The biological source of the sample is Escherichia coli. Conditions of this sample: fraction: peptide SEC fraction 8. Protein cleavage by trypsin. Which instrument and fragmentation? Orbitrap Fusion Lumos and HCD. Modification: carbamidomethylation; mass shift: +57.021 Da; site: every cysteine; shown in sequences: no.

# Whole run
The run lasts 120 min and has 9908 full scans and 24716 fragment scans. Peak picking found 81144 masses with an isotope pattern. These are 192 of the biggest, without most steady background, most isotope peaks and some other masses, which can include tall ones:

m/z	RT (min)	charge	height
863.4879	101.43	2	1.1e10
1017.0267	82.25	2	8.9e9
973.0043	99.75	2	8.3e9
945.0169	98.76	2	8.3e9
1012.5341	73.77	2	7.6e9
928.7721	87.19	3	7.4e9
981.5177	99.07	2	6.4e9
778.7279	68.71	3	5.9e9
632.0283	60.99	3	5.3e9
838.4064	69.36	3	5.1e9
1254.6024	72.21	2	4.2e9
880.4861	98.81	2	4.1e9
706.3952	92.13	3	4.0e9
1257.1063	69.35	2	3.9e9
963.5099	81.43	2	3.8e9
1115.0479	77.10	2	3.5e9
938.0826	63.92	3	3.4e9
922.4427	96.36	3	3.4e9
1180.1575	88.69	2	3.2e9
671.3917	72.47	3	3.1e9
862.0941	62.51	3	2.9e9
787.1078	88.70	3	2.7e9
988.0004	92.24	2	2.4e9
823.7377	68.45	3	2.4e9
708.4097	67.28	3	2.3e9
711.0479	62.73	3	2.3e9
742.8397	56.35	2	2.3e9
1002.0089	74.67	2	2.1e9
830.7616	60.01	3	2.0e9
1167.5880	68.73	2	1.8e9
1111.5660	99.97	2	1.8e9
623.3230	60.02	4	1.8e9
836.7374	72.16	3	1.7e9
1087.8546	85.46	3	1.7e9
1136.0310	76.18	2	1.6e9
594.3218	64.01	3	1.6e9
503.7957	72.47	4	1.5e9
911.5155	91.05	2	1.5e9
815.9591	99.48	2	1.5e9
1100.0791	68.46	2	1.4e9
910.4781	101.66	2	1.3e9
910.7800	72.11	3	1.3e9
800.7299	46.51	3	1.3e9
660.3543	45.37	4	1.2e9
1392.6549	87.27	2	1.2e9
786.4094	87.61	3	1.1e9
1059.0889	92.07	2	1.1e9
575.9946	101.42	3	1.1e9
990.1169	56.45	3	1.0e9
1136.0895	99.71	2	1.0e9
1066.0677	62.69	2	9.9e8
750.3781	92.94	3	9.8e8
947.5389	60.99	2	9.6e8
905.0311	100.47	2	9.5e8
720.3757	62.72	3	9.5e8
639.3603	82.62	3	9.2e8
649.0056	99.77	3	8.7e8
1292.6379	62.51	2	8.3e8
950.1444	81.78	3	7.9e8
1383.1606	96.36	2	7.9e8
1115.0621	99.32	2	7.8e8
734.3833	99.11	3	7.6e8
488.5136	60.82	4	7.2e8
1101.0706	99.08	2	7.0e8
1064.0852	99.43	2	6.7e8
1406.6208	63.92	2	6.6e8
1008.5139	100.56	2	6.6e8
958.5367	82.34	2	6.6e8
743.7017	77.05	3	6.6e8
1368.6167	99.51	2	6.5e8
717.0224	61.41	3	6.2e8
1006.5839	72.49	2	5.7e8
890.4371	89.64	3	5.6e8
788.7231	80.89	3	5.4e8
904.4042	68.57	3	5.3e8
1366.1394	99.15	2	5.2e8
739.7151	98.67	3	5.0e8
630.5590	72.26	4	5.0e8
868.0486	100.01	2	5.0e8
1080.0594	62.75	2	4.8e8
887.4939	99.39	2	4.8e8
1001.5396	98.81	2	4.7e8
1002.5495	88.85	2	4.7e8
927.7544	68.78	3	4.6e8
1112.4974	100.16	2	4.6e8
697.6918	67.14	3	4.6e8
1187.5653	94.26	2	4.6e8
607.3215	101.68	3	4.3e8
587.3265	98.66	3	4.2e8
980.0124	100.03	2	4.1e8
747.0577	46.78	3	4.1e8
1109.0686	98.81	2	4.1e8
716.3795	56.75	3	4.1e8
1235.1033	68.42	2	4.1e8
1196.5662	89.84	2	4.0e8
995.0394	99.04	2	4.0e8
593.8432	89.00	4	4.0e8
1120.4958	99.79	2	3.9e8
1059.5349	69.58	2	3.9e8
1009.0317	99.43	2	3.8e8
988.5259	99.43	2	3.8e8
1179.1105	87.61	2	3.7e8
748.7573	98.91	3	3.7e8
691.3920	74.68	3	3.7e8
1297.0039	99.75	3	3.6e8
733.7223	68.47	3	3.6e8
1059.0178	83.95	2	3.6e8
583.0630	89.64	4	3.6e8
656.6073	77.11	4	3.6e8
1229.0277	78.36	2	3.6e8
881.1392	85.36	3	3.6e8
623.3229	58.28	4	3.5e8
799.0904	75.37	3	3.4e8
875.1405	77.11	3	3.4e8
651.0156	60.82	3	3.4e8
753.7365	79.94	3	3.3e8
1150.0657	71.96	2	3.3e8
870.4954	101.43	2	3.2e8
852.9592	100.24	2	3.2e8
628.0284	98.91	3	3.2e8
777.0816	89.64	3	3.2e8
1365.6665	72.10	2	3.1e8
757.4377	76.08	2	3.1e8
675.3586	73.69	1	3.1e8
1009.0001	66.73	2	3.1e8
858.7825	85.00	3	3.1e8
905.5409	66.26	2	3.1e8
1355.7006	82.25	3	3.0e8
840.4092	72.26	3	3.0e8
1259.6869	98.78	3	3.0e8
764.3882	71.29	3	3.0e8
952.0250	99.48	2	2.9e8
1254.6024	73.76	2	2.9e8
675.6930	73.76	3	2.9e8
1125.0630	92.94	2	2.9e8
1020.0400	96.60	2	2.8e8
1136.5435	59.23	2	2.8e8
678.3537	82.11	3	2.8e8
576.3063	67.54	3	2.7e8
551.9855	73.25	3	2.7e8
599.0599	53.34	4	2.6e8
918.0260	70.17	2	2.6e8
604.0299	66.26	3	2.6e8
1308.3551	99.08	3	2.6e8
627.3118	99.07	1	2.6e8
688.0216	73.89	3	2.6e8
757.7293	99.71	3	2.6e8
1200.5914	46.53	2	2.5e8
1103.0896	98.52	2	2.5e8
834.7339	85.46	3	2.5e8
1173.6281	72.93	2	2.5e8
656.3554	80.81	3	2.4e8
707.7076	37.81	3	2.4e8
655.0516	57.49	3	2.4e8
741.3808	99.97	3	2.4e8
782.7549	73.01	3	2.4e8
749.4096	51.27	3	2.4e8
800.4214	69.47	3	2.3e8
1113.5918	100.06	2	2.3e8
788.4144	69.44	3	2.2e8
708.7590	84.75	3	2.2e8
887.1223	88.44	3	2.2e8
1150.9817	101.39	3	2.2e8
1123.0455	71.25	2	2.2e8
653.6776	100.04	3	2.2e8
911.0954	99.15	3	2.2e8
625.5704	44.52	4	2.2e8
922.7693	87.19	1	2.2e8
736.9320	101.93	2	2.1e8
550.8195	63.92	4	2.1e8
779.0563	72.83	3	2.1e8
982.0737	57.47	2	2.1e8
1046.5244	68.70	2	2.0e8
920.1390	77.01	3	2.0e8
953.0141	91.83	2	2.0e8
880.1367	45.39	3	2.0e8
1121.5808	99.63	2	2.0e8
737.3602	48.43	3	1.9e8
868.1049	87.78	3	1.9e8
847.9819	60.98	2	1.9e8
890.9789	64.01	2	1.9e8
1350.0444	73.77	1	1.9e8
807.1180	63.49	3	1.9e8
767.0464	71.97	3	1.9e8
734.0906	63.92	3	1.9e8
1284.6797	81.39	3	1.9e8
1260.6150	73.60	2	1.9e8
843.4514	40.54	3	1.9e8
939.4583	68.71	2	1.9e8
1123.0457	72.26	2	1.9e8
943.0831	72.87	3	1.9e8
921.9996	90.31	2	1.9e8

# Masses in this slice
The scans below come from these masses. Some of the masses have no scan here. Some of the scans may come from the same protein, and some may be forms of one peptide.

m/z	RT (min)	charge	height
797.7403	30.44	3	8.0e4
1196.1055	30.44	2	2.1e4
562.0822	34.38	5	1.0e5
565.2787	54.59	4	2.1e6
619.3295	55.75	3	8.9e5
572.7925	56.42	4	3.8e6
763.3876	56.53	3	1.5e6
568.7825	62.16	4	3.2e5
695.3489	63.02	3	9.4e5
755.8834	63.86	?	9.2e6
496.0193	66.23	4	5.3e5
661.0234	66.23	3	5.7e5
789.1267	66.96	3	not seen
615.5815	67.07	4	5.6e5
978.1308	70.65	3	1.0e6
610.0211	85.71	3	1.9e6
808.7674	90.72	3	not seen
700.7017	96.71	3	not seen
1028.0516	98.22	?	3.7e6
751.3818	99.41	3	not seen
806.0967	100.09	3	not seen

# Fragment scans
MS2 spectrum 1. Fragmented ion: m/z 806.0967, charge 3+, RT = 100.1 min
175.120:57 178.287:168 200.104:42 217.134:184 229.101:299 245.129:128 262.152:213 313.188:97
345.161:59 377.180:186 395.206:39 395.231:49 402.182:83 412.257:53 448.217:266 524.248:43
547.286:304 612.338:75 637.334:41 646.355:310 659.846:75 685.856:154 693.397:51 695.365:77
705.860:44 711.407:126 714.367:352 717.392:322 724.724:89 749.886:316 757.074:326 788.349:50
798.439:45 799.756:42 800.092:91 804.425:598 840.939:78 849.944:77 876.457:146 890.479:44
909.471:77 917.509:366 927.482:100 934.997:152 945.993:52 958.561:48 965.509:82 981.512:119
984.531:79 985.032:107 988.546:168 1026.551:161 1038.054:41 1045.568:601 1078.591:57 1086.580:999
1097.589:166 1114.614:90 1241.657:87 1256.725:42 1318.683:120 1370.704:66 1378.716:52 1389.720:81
Assignments: y1 +R 175.120; y3 +GY 395.206; y4 +E 524.248; y5 +I 637.334; y8 +SQL 965.509; y9 +L 1078.591; y10 +Y 1241.657; y11 +H 1378.716; y16²⁺ 945.993; y17²⁺ +A 981.512; y18²⁺ +L 1038.054; y19²⁺ +P 1086.580; y19³⁺ 724.724; y20³⁺ +P 757.074; b2 +FP 245.129; b16²⁺ 890.479; b13-H2O²⁺ 717.392; a2 217.134; prec-H2O³⁺ 800.092; internal-QAL 313.188
Peptide: FPPLAAEQALHYLSQLIEGYR, 99%
Source protein: RecBCD enzyme subunit RecC (recC, P07648)

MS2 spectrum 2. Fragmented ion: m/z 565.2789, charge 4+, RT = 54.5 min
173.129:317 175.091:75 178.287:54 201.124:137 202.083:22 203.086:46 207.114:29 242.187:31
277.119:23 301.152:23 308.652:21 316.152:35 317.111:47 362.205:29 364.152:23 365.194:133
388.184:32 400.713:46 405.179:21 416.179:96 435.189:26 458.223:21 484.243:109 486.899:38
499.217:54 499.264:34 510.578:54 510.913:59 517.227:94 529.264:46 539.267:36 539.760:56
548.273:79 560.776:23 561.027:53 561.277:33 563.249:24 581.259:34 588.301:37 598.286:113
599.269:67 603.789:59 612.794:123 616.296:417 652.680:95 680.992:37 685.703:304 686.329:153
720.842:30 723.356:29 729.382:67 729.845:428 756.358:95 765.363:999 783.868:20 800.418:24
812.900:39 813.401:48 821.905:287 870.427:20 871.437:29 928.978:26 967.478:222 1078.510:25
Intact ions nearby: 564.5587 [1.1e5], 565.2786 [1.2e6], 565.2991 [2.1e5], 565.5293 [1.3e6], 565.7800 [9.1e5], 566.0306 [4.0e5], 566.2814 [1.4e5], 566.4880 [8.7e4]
Assignments: y4 362.205; y5 +H 499.264; y7 +SH 723.356; y8 +F 870.427; y9 +P 967.478; y9²⁺ 484.243; y10²⁺ +Q 548.273; y11²⁺ +E 612.794; y12²⁺ +F 686.329; y13²⁺ +S 729.845; y13³⁺ 486.899; y14²⁺ +A 765.363; y14³⁺ 510.578; y15²⁺ +I 821.905; y16²⁺ +V 871.437; b2 +SL 201.124; b3 +D 316.152; b5 +SN 517.227; b6 +V 616.296; b7 +I 729.382; b8 +A 800.418; y10-NH3 1078.510; y10-H2O²⁺ 539.267; y10-NH3²⁺ 539.760; y11-H2O²⁺ 603.789; y13-H2O²⁺ 720.842; y14-H2O²⁺ 756.358; y15-H2O²⁺ 812.900; b5-H2O 499.217; b6-H2O 598.286; b6-NH3 599.269; a2 173.129; a6 588.301; prec-H2O⁴⁺ 560.776; prec-NH3⁴⁺ 561.027; internal-SN 202.083; internal-FE 277.119; internal-SNV 301.152; internal-DSN 317.111; internal-SFE 364.152; internal-FEQ 405.179; internal-DSNV 416.179; internal-ASFE 435.189; y14³⁺+i 510.913; prec-NH3⁴⁺+i 561.277; y15-H2O²⁺+i 813.401
Peptide: SLDSNVIASFEQPFSHHGGTK, 99%
Source protein: Phosphogluconate dehydratase (edd, P0ADF7)

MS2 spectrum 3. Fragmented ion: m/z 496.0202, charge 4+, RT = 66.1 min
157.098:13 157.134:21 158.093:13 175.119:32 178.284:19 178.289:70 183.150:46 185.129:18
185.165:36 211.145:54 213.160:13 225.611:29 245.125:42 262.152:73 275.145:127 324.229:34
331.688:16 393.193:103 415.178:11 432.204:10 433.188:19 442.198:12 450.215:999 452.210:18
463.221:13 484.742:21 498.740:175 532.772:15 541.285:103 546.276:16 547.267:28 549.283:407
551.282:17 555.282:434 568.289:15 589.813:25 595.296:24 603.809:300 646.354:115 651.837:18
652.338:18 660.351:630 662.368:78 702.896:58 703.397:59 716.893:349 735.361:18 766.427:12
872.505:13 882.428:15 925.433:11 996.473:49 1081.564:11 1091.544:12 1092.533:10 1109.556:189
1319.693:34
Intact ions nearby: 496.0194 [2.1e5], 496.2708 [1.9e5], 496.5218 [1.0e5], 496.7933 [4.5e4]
Assignments: y1 +R 175.119; y2 +S 262.152; y3 +M 393.193; y4 +G 450.215; y4²⁺ 225.611; y5 +V 549.283; y5²⁺ 275.145; y6 +L 662.368; y6²⁺ 331.688; y8 +PL 872.505; b2 +LA 185.129; b6 735.361; b7 +F 882.428; b8 +N 996.473; b8²⁺ 498.740; b9 +L 1109.556; b9²⁺ 555.282; b10²⁺ +P 603.809; b11 +L 1319.693; b11²⁺ 660.351; b12²⁺ +L 716.893; b13²⁺ +V 766.427; y1-NH3 158.093; y2-NH3 245.125; y4-H2O 432.204; y4-NH3 433.188; b9-H2O 1091.544; b9-NH3 1092.533; b9-H2O²⁺ 546.276; b10-NH3²⁺ 595.296; b11-NH3²⁺ 651.837; a2 157.134; a9 1081.564; internal-VG 157.098; internal-LP-CO 183.150; internal-LV-CO 185.165; internal-LP 211.145; internal-LV 213.160; internal-LPL 324.229; b11-NH3²⁺+i 652.338
Peptide: LAEFHHFNLPLLVGMSR, 99%
Source protein: Dihydropteroate synthase (folP, P0AC13)

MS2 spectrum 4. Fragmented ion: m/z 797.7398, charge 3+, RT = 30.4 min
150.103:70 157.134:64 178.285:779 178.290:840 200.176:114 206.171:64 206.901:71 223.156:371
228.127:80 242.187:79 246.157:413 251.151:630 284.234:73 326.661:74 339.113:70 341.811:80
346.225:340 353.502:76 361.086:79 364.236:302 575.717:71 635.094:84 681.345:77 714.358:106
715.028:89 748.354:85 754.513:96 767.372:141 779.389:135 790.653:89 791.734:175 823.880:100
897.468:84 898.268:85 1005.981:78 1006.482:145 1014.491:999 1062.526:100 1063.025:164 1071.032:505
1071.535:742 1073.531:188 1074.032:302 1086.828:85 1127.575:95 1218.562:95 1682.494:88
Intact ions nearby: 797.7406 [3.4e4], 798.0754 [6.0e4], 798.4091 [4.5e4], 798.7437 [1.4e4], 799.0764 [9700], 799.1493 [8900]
Assignments: y2 +AR 246.157; y7 767.372; y18²⁺ 1014.491; y19²⁺ +L 1071.032; y19³⁺ 714.358; y20²⁺ +L 1127.575; b2 +HL 251.151; b3 +L 364.236; b19²⁺ 1073.531; y18-NH3²⁺ 1005.981; y19-NH3²⁺ 1062.526; b3-H2O 346.225; b16-NH3²⁺ 897.468; a2 223.156; prec-H2O³⁺ 791.734; y18-NH3²⁺+i 1006.482; y19-NH3²⁺+i 1063.025; y19²⁺+i 1071.535; b19²⁺+i 1074.032
Peptide: HLLPSVVHYQQQGHSVGYDAR, 90%
Source protein: Chaperone protein HscA (hscA, P0A6Z2)

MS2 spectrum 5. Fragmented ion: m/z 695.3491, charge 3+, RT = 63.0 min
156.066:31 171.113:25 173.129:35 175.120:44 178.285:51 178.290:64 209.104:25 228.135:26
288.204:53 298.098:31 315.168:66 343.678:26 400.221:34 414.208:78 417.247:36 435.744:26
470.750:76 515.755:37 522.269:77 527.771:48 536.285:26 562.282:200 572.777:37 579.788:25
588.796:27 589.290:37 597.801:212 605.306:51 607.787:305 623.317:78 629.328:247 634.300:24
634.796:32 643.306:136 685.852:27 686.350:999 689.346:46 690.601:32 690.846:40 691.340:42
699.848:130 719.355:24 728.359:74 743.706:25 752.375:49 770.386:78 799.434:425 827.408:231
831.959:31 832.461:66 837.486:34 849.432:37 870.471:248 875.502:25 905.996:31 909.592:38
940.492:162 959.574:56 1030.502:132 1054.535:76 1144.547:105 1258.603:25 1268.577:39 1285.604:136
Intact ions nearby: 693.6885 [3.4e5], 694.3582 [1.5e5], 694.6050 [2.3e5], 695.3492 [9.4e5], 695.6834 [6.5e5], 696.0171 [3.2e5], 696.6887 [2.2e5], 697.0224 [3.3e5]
Assignments: y1 +R 175.120; y2 +L 288.204; y3 +E 417.247; y5 +PD 629.328; y5²⁺ 315.168; y6 +G 686.350; y6²⁺ 343.678; y7 +L 799.434; y7²⁺ 400.221; y8 +A 870.471; y8²⁺ 435.744; y9 +C 1030.502; y9²⁺ 515.755; y10 +N 1144.547; y10²⁺ 572.777; b2 +HA 209.104; b5 +EAL 522.269; b6 +T 623.317; b7 +F 770.386; b8 +G 827.408; b8²⁺ 414.208; b9 +L 940.492; b9²⁺ 470.750; b10 +N 1054.535; b10²⁺ 527.771; b11²⁺ +C 607.787; b12 +A 1285.604; b12²⁺ 643.306; b13²⁺ +L 699.848; b14²⁺ +G 728.359; b6-H2O 605.306; b7-H2O 752.375; b12-NH3 1268.577; b12-H2O²⁺ 634.300; b12-NH3²⁺ 634.796; b13-H2O²⁺ 690.846; b13-NH3²⁺ 691.340; b14-H2O²⁺ 719.355; prec-H2O³⁺ 689.346; internal-GL 171.113; internal-LN 228.135
Peptide: HAEALTFGLNCALGPDELR, 99%
Source protein: Methionine synthase (metH, P13009)

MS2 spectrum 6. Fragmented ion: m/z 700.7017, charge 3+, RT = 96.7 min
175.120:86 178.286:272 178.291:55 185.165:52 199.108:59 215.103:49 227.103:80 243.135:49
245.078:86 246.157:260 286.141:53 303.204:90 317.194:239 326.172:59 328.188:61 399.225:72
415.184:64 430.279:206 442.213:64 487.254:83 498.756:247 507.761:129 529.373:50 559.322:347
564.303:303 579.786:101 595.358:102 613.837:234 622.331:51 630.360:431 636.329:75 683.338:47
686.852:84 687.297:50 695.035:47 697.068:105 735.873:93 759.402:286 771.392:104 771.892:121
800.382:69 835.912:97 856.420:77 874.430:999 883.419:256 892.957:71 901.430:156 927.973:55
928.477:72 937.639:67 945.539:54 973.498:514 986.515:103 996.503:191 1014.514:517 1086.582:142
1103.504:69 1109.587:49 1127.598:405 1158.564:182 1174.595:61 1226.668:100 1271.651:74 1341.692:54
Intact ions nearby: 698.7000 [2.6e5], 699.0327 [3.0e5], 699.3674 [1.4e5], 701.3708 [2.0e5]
Assignments: y1 +R 175.120; y2 +A 246.157; y3 +A 317.194; y4 +L 430.279; y5 +E 559.322; y6 +A 630.360; y7 +E 759.402; y8 +D 874.430; y9 +V 973.498; y9²⁺ 487.254; y10 +L 1086.582; b2 +VN(+0.98) 215.103; b7 687.297; b8 +L 800.382; b9 +T 901.430; b10 +L 1014.514; b11 +L 1127.598; b12 +V 1226.668; b13 +D 1341.692; y8-H2O 856.420; b9-H2O 883.419; b10-H2O 996.503; b11-H2O 1109.587; a10 986.515; internal-EL 243.135; internal-DE 245.078; internal-LVD 328.188; internal-VDEA 415.184
Peptide: VN(+0.98)GQTGELTLLVDEAELAAR, 95%
Source protein: Phosphogluconate dehydratase (edd, P0ADF7)

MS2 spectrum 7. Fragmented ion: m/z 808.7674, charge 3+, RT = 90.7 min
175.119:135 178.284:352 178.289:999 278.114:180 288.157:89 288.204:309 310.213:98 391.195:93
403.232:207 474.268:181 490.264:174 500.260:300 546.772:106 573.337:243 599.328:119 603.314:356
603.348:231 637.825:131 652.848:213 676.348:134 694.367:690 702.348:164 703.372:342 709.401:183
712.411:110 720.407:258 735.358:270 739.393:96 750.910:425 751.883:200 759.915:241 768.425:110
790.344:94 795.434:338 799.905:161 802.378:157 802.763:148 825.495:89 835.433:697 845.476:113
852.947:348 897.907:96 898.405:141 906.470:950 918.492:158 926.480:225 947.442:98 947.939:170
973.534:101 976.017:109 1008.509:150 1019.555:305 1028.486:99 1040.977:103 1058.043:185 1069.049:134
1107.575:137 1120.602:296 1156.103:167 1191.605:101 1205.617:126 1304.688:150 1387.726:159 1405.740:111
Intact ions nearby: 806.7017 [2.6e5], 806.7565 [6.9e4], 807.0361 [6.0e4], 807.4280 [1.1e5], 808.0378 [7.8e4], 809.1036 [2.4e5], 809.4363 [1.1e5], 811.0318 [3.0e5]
Assignments: y1 +R 175.119; y2 +L 288.204; y3 +D 403.232; y4 +A 474.268; y5 +V 573.337; y6 +F 720.407; y7 +D 835.433; y8 +A 906.470; y9 +I 1019.555; y10 +T 1120.602; y19²⁺ 1008.509; y20²⁺ +V 1058.043; y21²⁺ +V 1107.575; y22²⁺ +P 1156.103; b3 +IPV 310.213; b12 1205.617; b12²⁺ 603.314; b13 +V 1304.688; b13²⁺ 652.848; b14 +T 1405.740; b14²⁺ 703.372; b15²⁺ +I 759.915; b16²⁺ +A 795.434; b17²⁺ +D 852.947; b18²⁺ +F 926.480; b19²⁺ +V 976.017; b21²⁺ +AD 1069.049; b14-H2O 1387.726; b14-H2O²⁺ 694.367; b15-H2O²⁺ 750.910; prec-H2O³⁺ 802.763
Peptide: IPVVSAVGHETDVTIADFVADLR, 99%
Source protein: Exodeoxyribonuclease 7 large subunit (xseA, P04994)

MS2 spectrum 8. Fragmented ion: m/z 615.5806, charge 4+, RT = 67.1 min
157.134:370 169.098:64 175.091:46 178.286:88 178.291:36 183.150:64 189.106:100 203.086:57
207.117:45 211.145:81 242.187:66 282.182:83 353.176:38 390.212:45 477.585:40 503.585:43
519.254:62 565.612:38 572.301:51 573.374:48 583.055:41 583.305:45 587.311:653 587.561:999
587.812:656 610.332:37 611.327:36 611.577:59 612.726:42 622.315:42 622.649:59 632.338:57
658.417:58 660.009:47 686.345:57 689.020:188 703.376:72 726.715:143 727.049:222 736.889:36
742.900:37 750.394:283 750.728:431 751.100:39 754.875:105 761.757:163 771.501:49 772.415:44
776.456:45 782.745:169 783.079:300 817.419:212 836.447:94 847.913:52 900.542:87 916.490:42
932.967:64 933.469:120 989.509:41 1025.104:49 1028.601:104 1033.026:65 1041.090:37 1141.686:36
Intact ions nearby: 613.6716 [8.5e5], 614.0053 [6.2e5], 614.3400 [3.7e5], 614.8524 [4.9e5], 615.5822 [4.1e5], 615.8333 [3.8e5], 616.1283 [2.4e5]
Assignments: y3 +SQR 390.212; y4 +E 519.254; y5 +L 632.338; y6 +A 703.376; y7 +N 817.419; y8 +V 916.490; y12²⁺ 686.345; y13²⁺ +H 754.875; y13³⁺ 503.585; y14²⁺ +W 847.913; y14³⁺ 565.612; y16²⁺ +GL 932.967; y16³⁺ 622.315; y17²⁺ +L 989.509; y17³⁺ 660.009; y18²⁺ +S 1033.026; y18³⁺ 689.020; y19³⁺ +L 726.715; y20³⁺ +A 750.394; y21³⁺ +P 782.745; y21⁴⁺ 587.311; b2 +LP 211.145; b3 +A 282.182; b14²⁺ 772.415; a2 183.150; prec-NH3⁴⁺ 611.327; y21⁴⁺+i 587.561; y21⁴⁺+2i 587.812; prec-NH3⁴⁺+i 611.577; y16³⁺+i 622.649; y19³⁺+i 727.049; y20³⁺+i 750.728; y21³⁺+i 783.079; y16²⁺+i 933.469
Peptide: LPALSLGLWHNFGHVNALESQR, 99%
Source protein: L-glyceraldehyde 3-phosphate reductase (gpr, Q8X529)

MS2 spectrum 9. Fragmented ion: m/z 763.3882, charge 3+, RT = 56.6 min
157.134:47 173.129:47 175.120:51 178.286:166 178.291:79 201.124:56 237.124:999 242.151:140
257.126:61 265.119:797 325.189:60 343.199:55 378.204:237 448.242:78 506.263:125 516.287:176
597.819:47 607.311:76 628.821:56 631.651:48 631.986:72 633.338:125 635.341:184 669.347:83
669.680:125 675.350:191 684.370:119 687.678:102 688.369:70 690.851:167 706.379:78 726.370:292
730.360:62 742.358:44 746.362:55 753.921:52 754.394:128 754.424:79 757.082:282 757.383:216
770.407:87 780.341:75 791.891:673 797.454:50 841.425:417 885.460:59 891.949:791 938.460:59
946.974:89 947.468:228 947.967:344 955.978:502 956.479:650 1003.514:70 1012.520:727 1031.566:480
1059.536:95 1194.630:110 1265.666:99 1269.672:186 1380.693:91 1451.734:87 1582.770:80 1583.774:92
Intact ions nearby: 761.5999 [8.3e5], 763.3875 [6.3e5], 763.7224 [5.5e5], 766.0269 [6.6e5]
Assignments: y4 448.242; y6 +HV 684.370; y7 +L 797.454; y9 +PH 1031.566; y9²⁺ 516.287; y10 +Y 1194.630; y10²⁺ 597.819; y11 +A 1265.666; y11²⁺ 633.338; y12 +D 1380.693; y12²⁺ 690.851; y13 +A 1451.734; y13²⁺ 726.370; y14 +M 1582.770; y14²⁺ 791.891; y15²⁺ +V 841.425; y16²⁺ +T 891.949; y17²⁺ +Q 955.978; y18²⁺ +L 1012.520; y18³⁺ 675.350; b2 +TY 265.119; b3 +L 378.204; b4 +Q 506.263; b5 +T 607.311; b6 +V 706.379; y17-H2O²⁺ 946.974; y17-NH3²⁺ 947.468; y18-H2O²⁺ 1003.514; b6-H2O 688.369; a2 237.124; prec-H2O³⁺ 757.383; internal-TV-CO 173.129; internal-TV 201.124; internal-LQ 242.151; internal-LQT-H2O 325.189; internal-LQT 343.199; y17-NH3²⁺+i 947.967; y17²⁺+i 956.479; y14+i 1583.774
Peptide: TYLQTVMADAYPHLHVTAEK, 99%
Source protein: mRNA endoribonuclease toxin LS (rnlA, P52129)

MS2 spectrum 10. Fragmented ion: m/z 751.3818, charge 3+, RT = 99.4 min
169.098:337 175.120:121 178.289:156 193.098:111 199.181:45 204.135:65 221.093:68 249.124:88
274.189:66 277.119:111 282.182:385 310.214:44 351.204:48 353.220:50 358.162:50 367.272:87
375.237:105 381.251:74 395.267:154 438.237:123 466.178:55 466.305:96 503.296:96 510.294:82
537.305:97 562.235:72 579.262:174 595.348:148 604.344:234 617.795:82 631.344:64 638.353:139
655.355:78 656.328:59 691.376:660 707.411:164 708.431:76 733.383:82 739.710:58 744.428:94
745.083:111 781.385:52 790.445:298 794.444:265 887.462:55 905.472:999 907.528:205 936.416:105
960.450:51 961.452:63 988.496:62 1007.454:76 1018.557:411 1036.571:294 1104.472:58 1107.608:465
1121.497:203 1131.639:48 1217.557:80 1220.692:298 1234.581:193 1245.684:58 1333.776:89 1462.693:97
Assignments: y1 +R 175.120; y2 +V 274.189; y3 +T 375.237; y4 +Q 503.296; y5 +T 604.344; y6 +S 691.376; y7 +V 790.445; y8 +D 905.472; y9 +L 1018.557; y10 +L 1131.639; y11 +N 1245.684; b2 +GY 221.093; b4 +MN 466.178; b5 +I 579.262; b8 +DEL 936.416; b9 +A 1007.454; b10 +N 1121.497; b11 +L 1234.581; b13 +LD 1462.693; y8-H2O 887.462; b5-NH3 562.235; b10-NH3 1104.472; b11-NH3 1217.557; a2 193.098; internal-IDE 358.162
Peptide: GYMNIDELANLLDVSTQTVR, 99%
Source protein: HTH-type transcriptional repressor CsqR (csqR, P32144)

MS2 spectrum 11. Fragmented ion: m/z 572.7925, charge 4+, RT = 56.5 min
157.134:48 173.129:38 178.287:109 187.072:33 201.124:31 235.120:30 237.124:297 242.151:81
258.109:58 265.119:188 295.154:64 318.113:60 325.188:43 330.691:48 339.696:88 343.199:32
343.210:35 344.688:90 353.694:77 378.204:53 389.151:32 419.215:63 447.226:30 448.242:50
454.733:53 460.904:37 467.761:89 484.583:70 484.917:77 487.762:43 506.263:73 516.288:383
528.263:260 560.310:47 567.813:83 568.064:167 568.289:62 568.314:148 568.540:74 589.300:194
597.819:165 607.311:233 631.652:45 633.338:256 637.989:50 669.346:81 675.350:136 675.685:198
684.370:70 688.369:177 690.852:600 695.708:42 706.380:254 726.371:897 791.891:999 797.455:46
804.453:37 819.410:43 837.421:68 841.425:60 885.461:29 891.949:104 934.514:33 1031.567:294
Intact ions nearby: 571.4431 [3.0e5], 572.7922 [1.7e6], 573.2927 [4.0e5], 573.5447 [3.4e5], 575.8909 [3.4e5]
The same neutral mass as scan 9, at another charge and at about the same time. Recurring here: that scan's y10²⁺, y11²⁺, y12²⁺, y13²⁺, y14²⁺, y15²⁺, y16²⁺ and y18³⁺.
Assignments: y4 448.242; y6 +HV 684.370; y7 +L 797.455; y8 +H 934.514; y8²⁺ 467.761; y9 +P 1031.567; y9²⁺ 516.288; y10²⁺ +Y 597.819; y11²⁺ +A 633.338; y12²⁺ +D 690.852; y12³⁺ 460.904; y13²⁺ +A 726.371; y13³⁺ 484.583; y14²⁺ +M 791.891; y14³⁺ 528.263; y15²⁺ +V 841.425; y16²⁺ +T 891.949; y18³⁺ +LQ 675.350; b2 +TY 265.119; b3 +L 378.204; b4 +Q 506.263; b5 +T 607.311; b6 +V 706.380; b7 +M 837.421; b5-H2O 589.300; b6-H2O 688.369; b7-H2O 819.410; a2 237.124; prec-H2O⁴⁺ 568.289; prec-NH3⁴⁺ 568.540; internal-TV-CO 173.129; internal-AD 187.072; internal-TV 201.124; internal-PH 235.120; internal-LQ 242.151; internal-ADA 258.109; internal-MAD 318.113; internal-LQT-H2O 325.188; internal-LQT 343.199; internal-MADA 389.151; y13³⁺+i 484.917; y18³⁺+i 675.685
Peptide: TYLQTVMADAYPHLHVTAEK, 99%
Source protein: mRNA endoribonuclease toxin LS (rnlA, P52129)

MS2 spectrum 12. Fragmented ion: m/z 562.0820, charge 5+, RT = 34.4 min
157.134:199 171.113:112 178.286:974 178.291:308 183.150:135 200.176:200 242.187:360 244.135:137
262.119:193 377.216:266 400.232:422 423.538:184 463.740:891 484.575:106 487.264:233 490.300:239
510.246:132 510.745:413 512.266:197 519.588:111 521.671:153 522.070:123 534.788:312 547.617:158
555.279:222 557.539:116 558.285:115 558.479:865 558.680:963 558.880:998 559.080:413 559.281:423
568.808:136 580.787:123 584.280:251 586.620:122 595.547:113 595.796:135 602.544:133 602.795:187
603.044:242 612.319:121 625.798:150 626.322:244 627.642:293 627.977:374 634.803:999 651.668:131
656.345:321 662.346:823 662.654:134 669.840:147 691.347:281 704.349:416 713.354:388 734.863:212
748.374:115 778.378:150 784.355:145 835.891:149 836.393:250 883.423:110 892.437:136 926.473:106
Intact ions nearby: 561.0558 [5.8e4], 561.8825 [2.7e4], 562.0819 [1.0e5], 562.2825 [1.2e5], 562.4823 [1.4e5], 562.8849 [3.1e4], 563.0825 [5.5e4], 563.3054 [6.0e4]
Assignments: y3 +PQR 400.232; y4 +S 487.264; y4²⁺ 244.135; y6 +CH 784.355; y6³⁺ 262.119; y7 +V 883.423; y8²⁺ +H 510.745; y9²⁺ +F 584.280; y10²⁺ +T 634.803; y10³⁺ 423.538; y11²⁺ +I 691.347; y12²⁺ +S 734.863; y13²⁺ +S 778.378; y14²⁺ +D 835.891; y15²⁺ +L 892.437; y16³⁺ +P 627.642; y22⁵⁺ 521.671; b8 926.473; b8²⁺ 463.740; b9²⁺ +P 512.266; b10²⁺ +L 568.808; b11²⁺ +D 626.322; b12²⁺ +S 669.840; b13²⁺ +S 713.354; y10-H2O²⁺ 625.798; b13-H2O²⁺ 704.349; prec-H2O⁵⁺ 558.479; prec-NH3⁵⁺ 558.680; prec-NH3⁵⁺+i 558.880; prec-NH3⁵⁺+2i 559.080; prec-NH3⁵⁺+3i 559.281; y16³⁺+i 627.977; y14²⁺+i 836.393
Peptide: SDNKRPLDPLDSSITFHVCHSPQR, 99%
Source protein: RecBCD enzyme subunit RecC (recC, P07648)

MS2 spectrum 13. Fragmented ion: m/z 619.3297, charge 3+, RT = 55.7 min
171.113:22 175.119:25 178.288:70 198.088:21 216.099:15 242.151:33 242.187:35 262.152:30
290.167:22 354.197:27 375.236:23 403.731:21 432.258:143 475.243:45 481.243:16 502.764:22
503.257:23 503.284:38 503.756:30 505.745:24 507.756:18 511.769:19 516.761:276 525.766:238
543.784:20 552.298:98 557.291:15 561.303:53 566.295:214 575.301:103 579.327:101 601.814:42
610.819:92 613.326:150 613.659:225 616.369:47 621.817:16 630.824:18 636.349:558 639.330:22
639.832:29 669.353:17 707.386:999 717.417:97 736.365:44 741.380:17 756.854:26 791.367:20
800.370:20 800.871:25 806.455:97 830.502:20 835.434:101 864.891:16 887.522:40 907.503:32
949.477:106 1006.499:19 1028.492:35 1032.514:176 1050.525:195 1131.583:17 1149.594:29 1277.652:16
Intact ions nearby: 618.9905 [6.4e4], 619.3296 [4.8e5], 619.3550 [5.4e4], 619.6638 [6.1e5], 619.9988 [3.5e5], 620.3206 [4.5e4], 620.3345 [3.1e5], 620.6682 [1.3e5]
Assignments: y1 +R 175.119; y2 +S 262.152; y3 +L 375.236; y4 +G 432.258; y5 +F 579.327; y5²⁺ 290.167; y6 +G 636.349; y7 +A 707.386; y7²⁺ 354.197; y8 +V 806.455; y8²⁺ 403.731; y9 +T 907.503; b3 +AGL 242.151; b7 736.365; b8 +V 835.434; b9 +N 949.477; b9²⁺ 475.243; b10 +T 1050.525; b10²⁺ 525.766; b11 +V 1149.594; b11²⁺ 575.301; b12²⁺ +A 610.819; b13 +G 1277.652; b13²⁺ 639.330; b15²⁺ +FG 741.380; y10-NH3²⁺ 502.764; y11-NH3²⁺ 552.298; b10-H2O 1032.514; b10-H2O²⁺ 516.761; b11-H2O 1131.583; b11-H2O²⁺ 566.295; b12-H2O²⁺ 601.814; prec-H2O³⁺ 613.326; prec-NH3³⁺ 613.659; internal-GL 171.113; internal-NT-H2O 198.088; internal-NT 216.099; b13²⁺+i 639.832
Peptide: AGLLHEDVNTVAGFGLSR, 99%
Source protein: Phosphogluconate dehydratase (edd, P0ADF7)
Looks chimeric with: LQQIEEETGLTIEQVK (3+, m/z 620.00): y4 503.284; y5 616.369; y6 717.417; y7 830.502; y8 887.522; b9 1028.492

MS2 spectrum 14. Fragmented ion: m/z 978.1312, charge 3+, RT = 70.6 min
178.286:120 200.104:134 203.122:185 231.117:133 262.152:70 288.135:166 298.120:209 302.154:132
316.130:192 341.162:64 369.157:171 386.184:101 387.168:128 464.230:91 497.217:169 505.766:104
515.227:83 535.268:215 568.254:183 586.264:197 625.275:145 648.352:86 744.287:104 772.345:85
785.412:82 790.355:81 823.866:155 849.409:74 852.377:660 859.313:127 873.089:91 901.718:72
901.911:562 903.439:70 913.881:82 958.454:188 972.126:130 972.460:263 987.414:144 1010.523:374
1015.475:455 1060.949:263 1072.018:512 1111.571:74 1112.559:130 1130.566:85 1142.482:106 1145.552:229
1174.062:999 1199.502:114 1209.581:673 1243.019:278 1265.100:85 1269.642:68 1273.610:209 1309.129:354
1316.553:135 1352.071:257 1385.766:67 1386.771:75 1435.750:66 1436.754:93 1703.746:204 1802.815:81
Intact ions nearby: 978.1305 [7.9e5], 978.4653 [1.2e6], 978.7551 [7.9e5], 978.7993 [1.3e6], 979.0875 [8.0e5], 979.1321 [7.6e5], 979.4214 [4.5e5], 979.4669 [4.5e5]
Assignments: y2 +SR 262.152; y4 +AM 464.230; y5 +A 535.268; y6 +I 648.352; y7 +H 785.412; y9 +PQ 1010.523; y9²⁺ 505.766; y10 +T 1111.571; y12 +GT 1269.642; y15²⁺ +GCC 823.866; y16 +G 1703.746; y16²⁺ 852.377; y17 +V 1802.815; y17²⁺ 901.911; y18²⁺ +I 958.454; y19²⁺ +N 1015.475; y20²⁺ +L 1072.018; y21²⁺ +F 1145.552; y22²⁺ +G 1174.062; y23²⁺ +A 1209.581; y24²⁺ +Q 1273.610; y24³⁺ 849.409; y25²⁺ +A 1309.129; y25³⁺ 873.089; b2 +EW 316.130; b3 +A 387.168; b4 +Q 515.227; b5 +A 586.264; b7 +GF 790.355; b8 +L 903.439; b10 +NI 1130.566; y24-NH3²⁺ 1265.100; b2-H2O 298.120; b3-H2O 369.157; b4-H2O 497.217; b5-H2O 568.254; b6-H2O 625.275; b7-H2O 772.345; b10-H2O 1112.559; a2 288.135; prec-H2O³⁺ 972.126; prec-NH3³⁺ 972.460; internal-AQ 200.104; internal-WAQ 386.184
Peptide: EWAQAGFLNIVGGCCGTTPQHIAAMSR, 99%
Source protein: Methionine synthase (metH, P13009)

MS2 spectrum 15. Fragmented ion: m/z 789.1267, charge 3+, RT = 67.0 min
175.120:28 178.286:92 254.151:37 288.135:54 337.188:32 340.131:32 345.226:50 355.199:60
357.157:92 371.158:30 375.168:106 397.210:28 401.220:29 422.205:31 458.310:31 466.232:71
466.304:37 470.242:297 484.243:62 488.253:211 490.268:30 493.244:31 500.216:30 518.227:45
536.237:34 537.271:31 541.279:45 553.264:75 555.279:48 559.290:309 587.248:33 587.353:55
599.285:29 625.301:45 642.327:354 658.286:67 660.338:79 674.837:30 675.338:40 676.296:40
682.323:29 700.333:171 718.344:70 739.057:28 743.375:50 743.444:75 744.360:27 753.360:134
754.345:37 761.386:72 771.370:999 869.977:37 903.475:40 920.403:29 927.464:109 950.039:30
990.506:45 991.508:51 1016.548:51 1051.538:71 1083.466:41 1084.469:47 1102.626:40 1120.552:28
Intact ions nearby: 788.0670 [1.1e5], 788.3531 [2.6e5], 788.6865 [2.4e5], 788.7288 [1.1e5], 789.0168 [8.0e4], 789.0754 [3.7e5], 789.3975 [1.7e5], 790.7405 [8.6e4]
Assignments: none
Peptide: no confident match
A peptide near this m/z would explain some peaks: KVEDEDFGYCESCGVEIGIR (3+, m/z 788.02): y1 175.120; y3 345.226; y4 458.310; y5 587.353; y7 743.444; y8 903.475; b8 920.403; y9 990.506; b9 1083.466

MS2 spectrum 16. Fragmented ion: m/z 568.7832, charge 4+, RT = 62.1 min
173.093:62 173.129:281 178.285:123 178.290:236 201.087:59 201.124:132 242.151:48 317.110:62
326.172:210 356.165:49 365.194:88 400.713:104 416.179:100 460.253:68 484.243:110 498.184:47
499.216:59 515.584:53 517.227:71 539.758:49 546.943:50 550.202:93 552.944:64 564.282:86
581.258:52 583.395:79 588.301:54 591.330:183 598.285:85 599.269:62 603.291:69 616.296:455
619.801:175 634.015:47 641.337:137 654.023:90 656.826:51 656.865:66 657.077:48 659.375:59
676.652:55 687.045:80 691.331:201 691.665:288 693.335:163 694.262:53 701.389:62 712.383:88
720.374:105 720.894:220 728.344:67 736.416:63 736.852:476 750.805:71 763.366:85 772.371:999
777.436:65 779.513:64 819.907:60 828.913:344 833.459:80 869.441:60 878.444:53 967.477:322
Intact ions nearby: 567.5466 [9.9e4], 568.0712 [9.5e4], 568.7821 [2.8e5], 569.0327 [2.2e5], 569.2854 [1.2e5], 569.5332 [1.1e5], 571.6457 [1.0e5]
Assignments: y9 967.477; y9²⁺ 484.243; y11²⁺ +E(+14.02)Q 619.801; y12²⁺ +F 693.335; y13²⁺ +S 736.852; y14²⁺ +A 772.371; y15²⁺ +I 828.913; y15³⁺ 552.944; y16²⁺ +V 878.444; y19³⁺ +DSN 691.331; b2 +SL 201.124; b5 +DSN 517.227; b6 +V 616.296; y4-NH3²⁺ 173.093; y10-NH3²⁺ 539.758; y13-NH3²⁺ 728.344; y14-H2O²⁺ 763.366; y15-H2O²⁺ 819.907; b5-H2O 499.216; b6-H2O 598.285; b6-NH3 599.269; b9-H2O 869.441; a2 173.129; a6 588.301; prec-H2O⁴⁺ 564.282; internal-DSN 317.110; internal-DSNV 416.179; y19³⁺+i 691.665
Peptide: SLDSNVIASFE(+14.02)QPFSHHGGTK, 40% / another sequence or form, 60%
Source protein: Phosphogluconate dehydratase (edd, P0ADF7), if the peptide is right

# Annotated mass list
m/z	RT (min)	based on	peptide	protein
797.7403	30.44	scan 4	HLLPSVVHYQQQGHSVGYDAR	hscA
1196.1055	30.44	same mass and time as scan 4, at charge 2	HLLPSVVHYQQQGHSVGYDAR	hscA
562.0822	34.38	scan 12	SDNKRPLDPLDSSITFHVCHSPQR	recC
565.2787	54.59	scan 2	SLDSNVIASFEQPFSHHGGTK	edd
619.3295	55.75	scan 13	AGLLHEDVNTVAGFGLSR	edd
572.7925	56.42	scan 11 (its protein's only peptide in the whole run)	TYLQTVMADAYPHLHVTAEK	rnlA (rests on one peptide)
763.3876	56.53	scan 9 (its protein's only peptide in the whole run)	TYLQTVMADAYPHLHVTAEK	rnlA (rests on one peptide)
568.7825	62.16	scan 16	SLDSNVIASFE(+14.02)QPFSHHGGTK (only a guess)	edd, if the peptide is right
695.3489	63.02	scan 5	HAEALTFGLNCALGPDELR	metH
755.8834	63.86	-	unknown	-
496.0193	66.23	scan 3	LAEFHHFNLPLLVGMSR	folP
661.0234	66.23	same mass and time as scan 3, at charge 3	LAEFHHFNLPLLVGMSR	folP
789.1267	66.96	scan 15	unknown	-
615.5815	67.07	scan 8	LPALSLGLWHNFGHVNALESQR	gpr
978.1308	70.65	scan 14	EWAQAGFLNIVGGCCGTTPQHIAAMSR	metH
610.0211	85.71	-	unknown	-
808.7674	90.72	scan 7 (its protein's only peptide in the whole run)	IPVVSAVGHETDVTIADFVADLR	xseA (rests on one peptide)
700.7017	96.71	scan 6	VN(+0.98)GQTGELTLLVDEAELAAR	edd
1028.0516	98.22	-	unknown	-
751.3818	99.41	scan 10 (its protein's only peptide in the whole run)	GYMNIDELANLLDVSTQTVR	csqR (rests on one peptide)
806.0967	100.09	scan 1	FPPLAAEQALHYLSQLIEGYR	recC

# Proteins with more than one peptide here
- Scans 1 and 12: 2 peptides of RecBCD enzyme subunit RecC (recC, P07648). These scans cover residues 361-384 and 1008-1028 of its 1122 residues.
- Scans 2, 6 and 13: 3 peptides of Phosphogluconate dehydratase (edd, P0ADF7). These scans cover residues 363-380, 401-421 and 546-565 of its 603 residues. Scan 16 may belong here too.
- Scans 5 and 14: 2 peptides of Methionine synthase (metH, P13009). These scans cover residues 237-255 and 297-323 of its 1227 residues.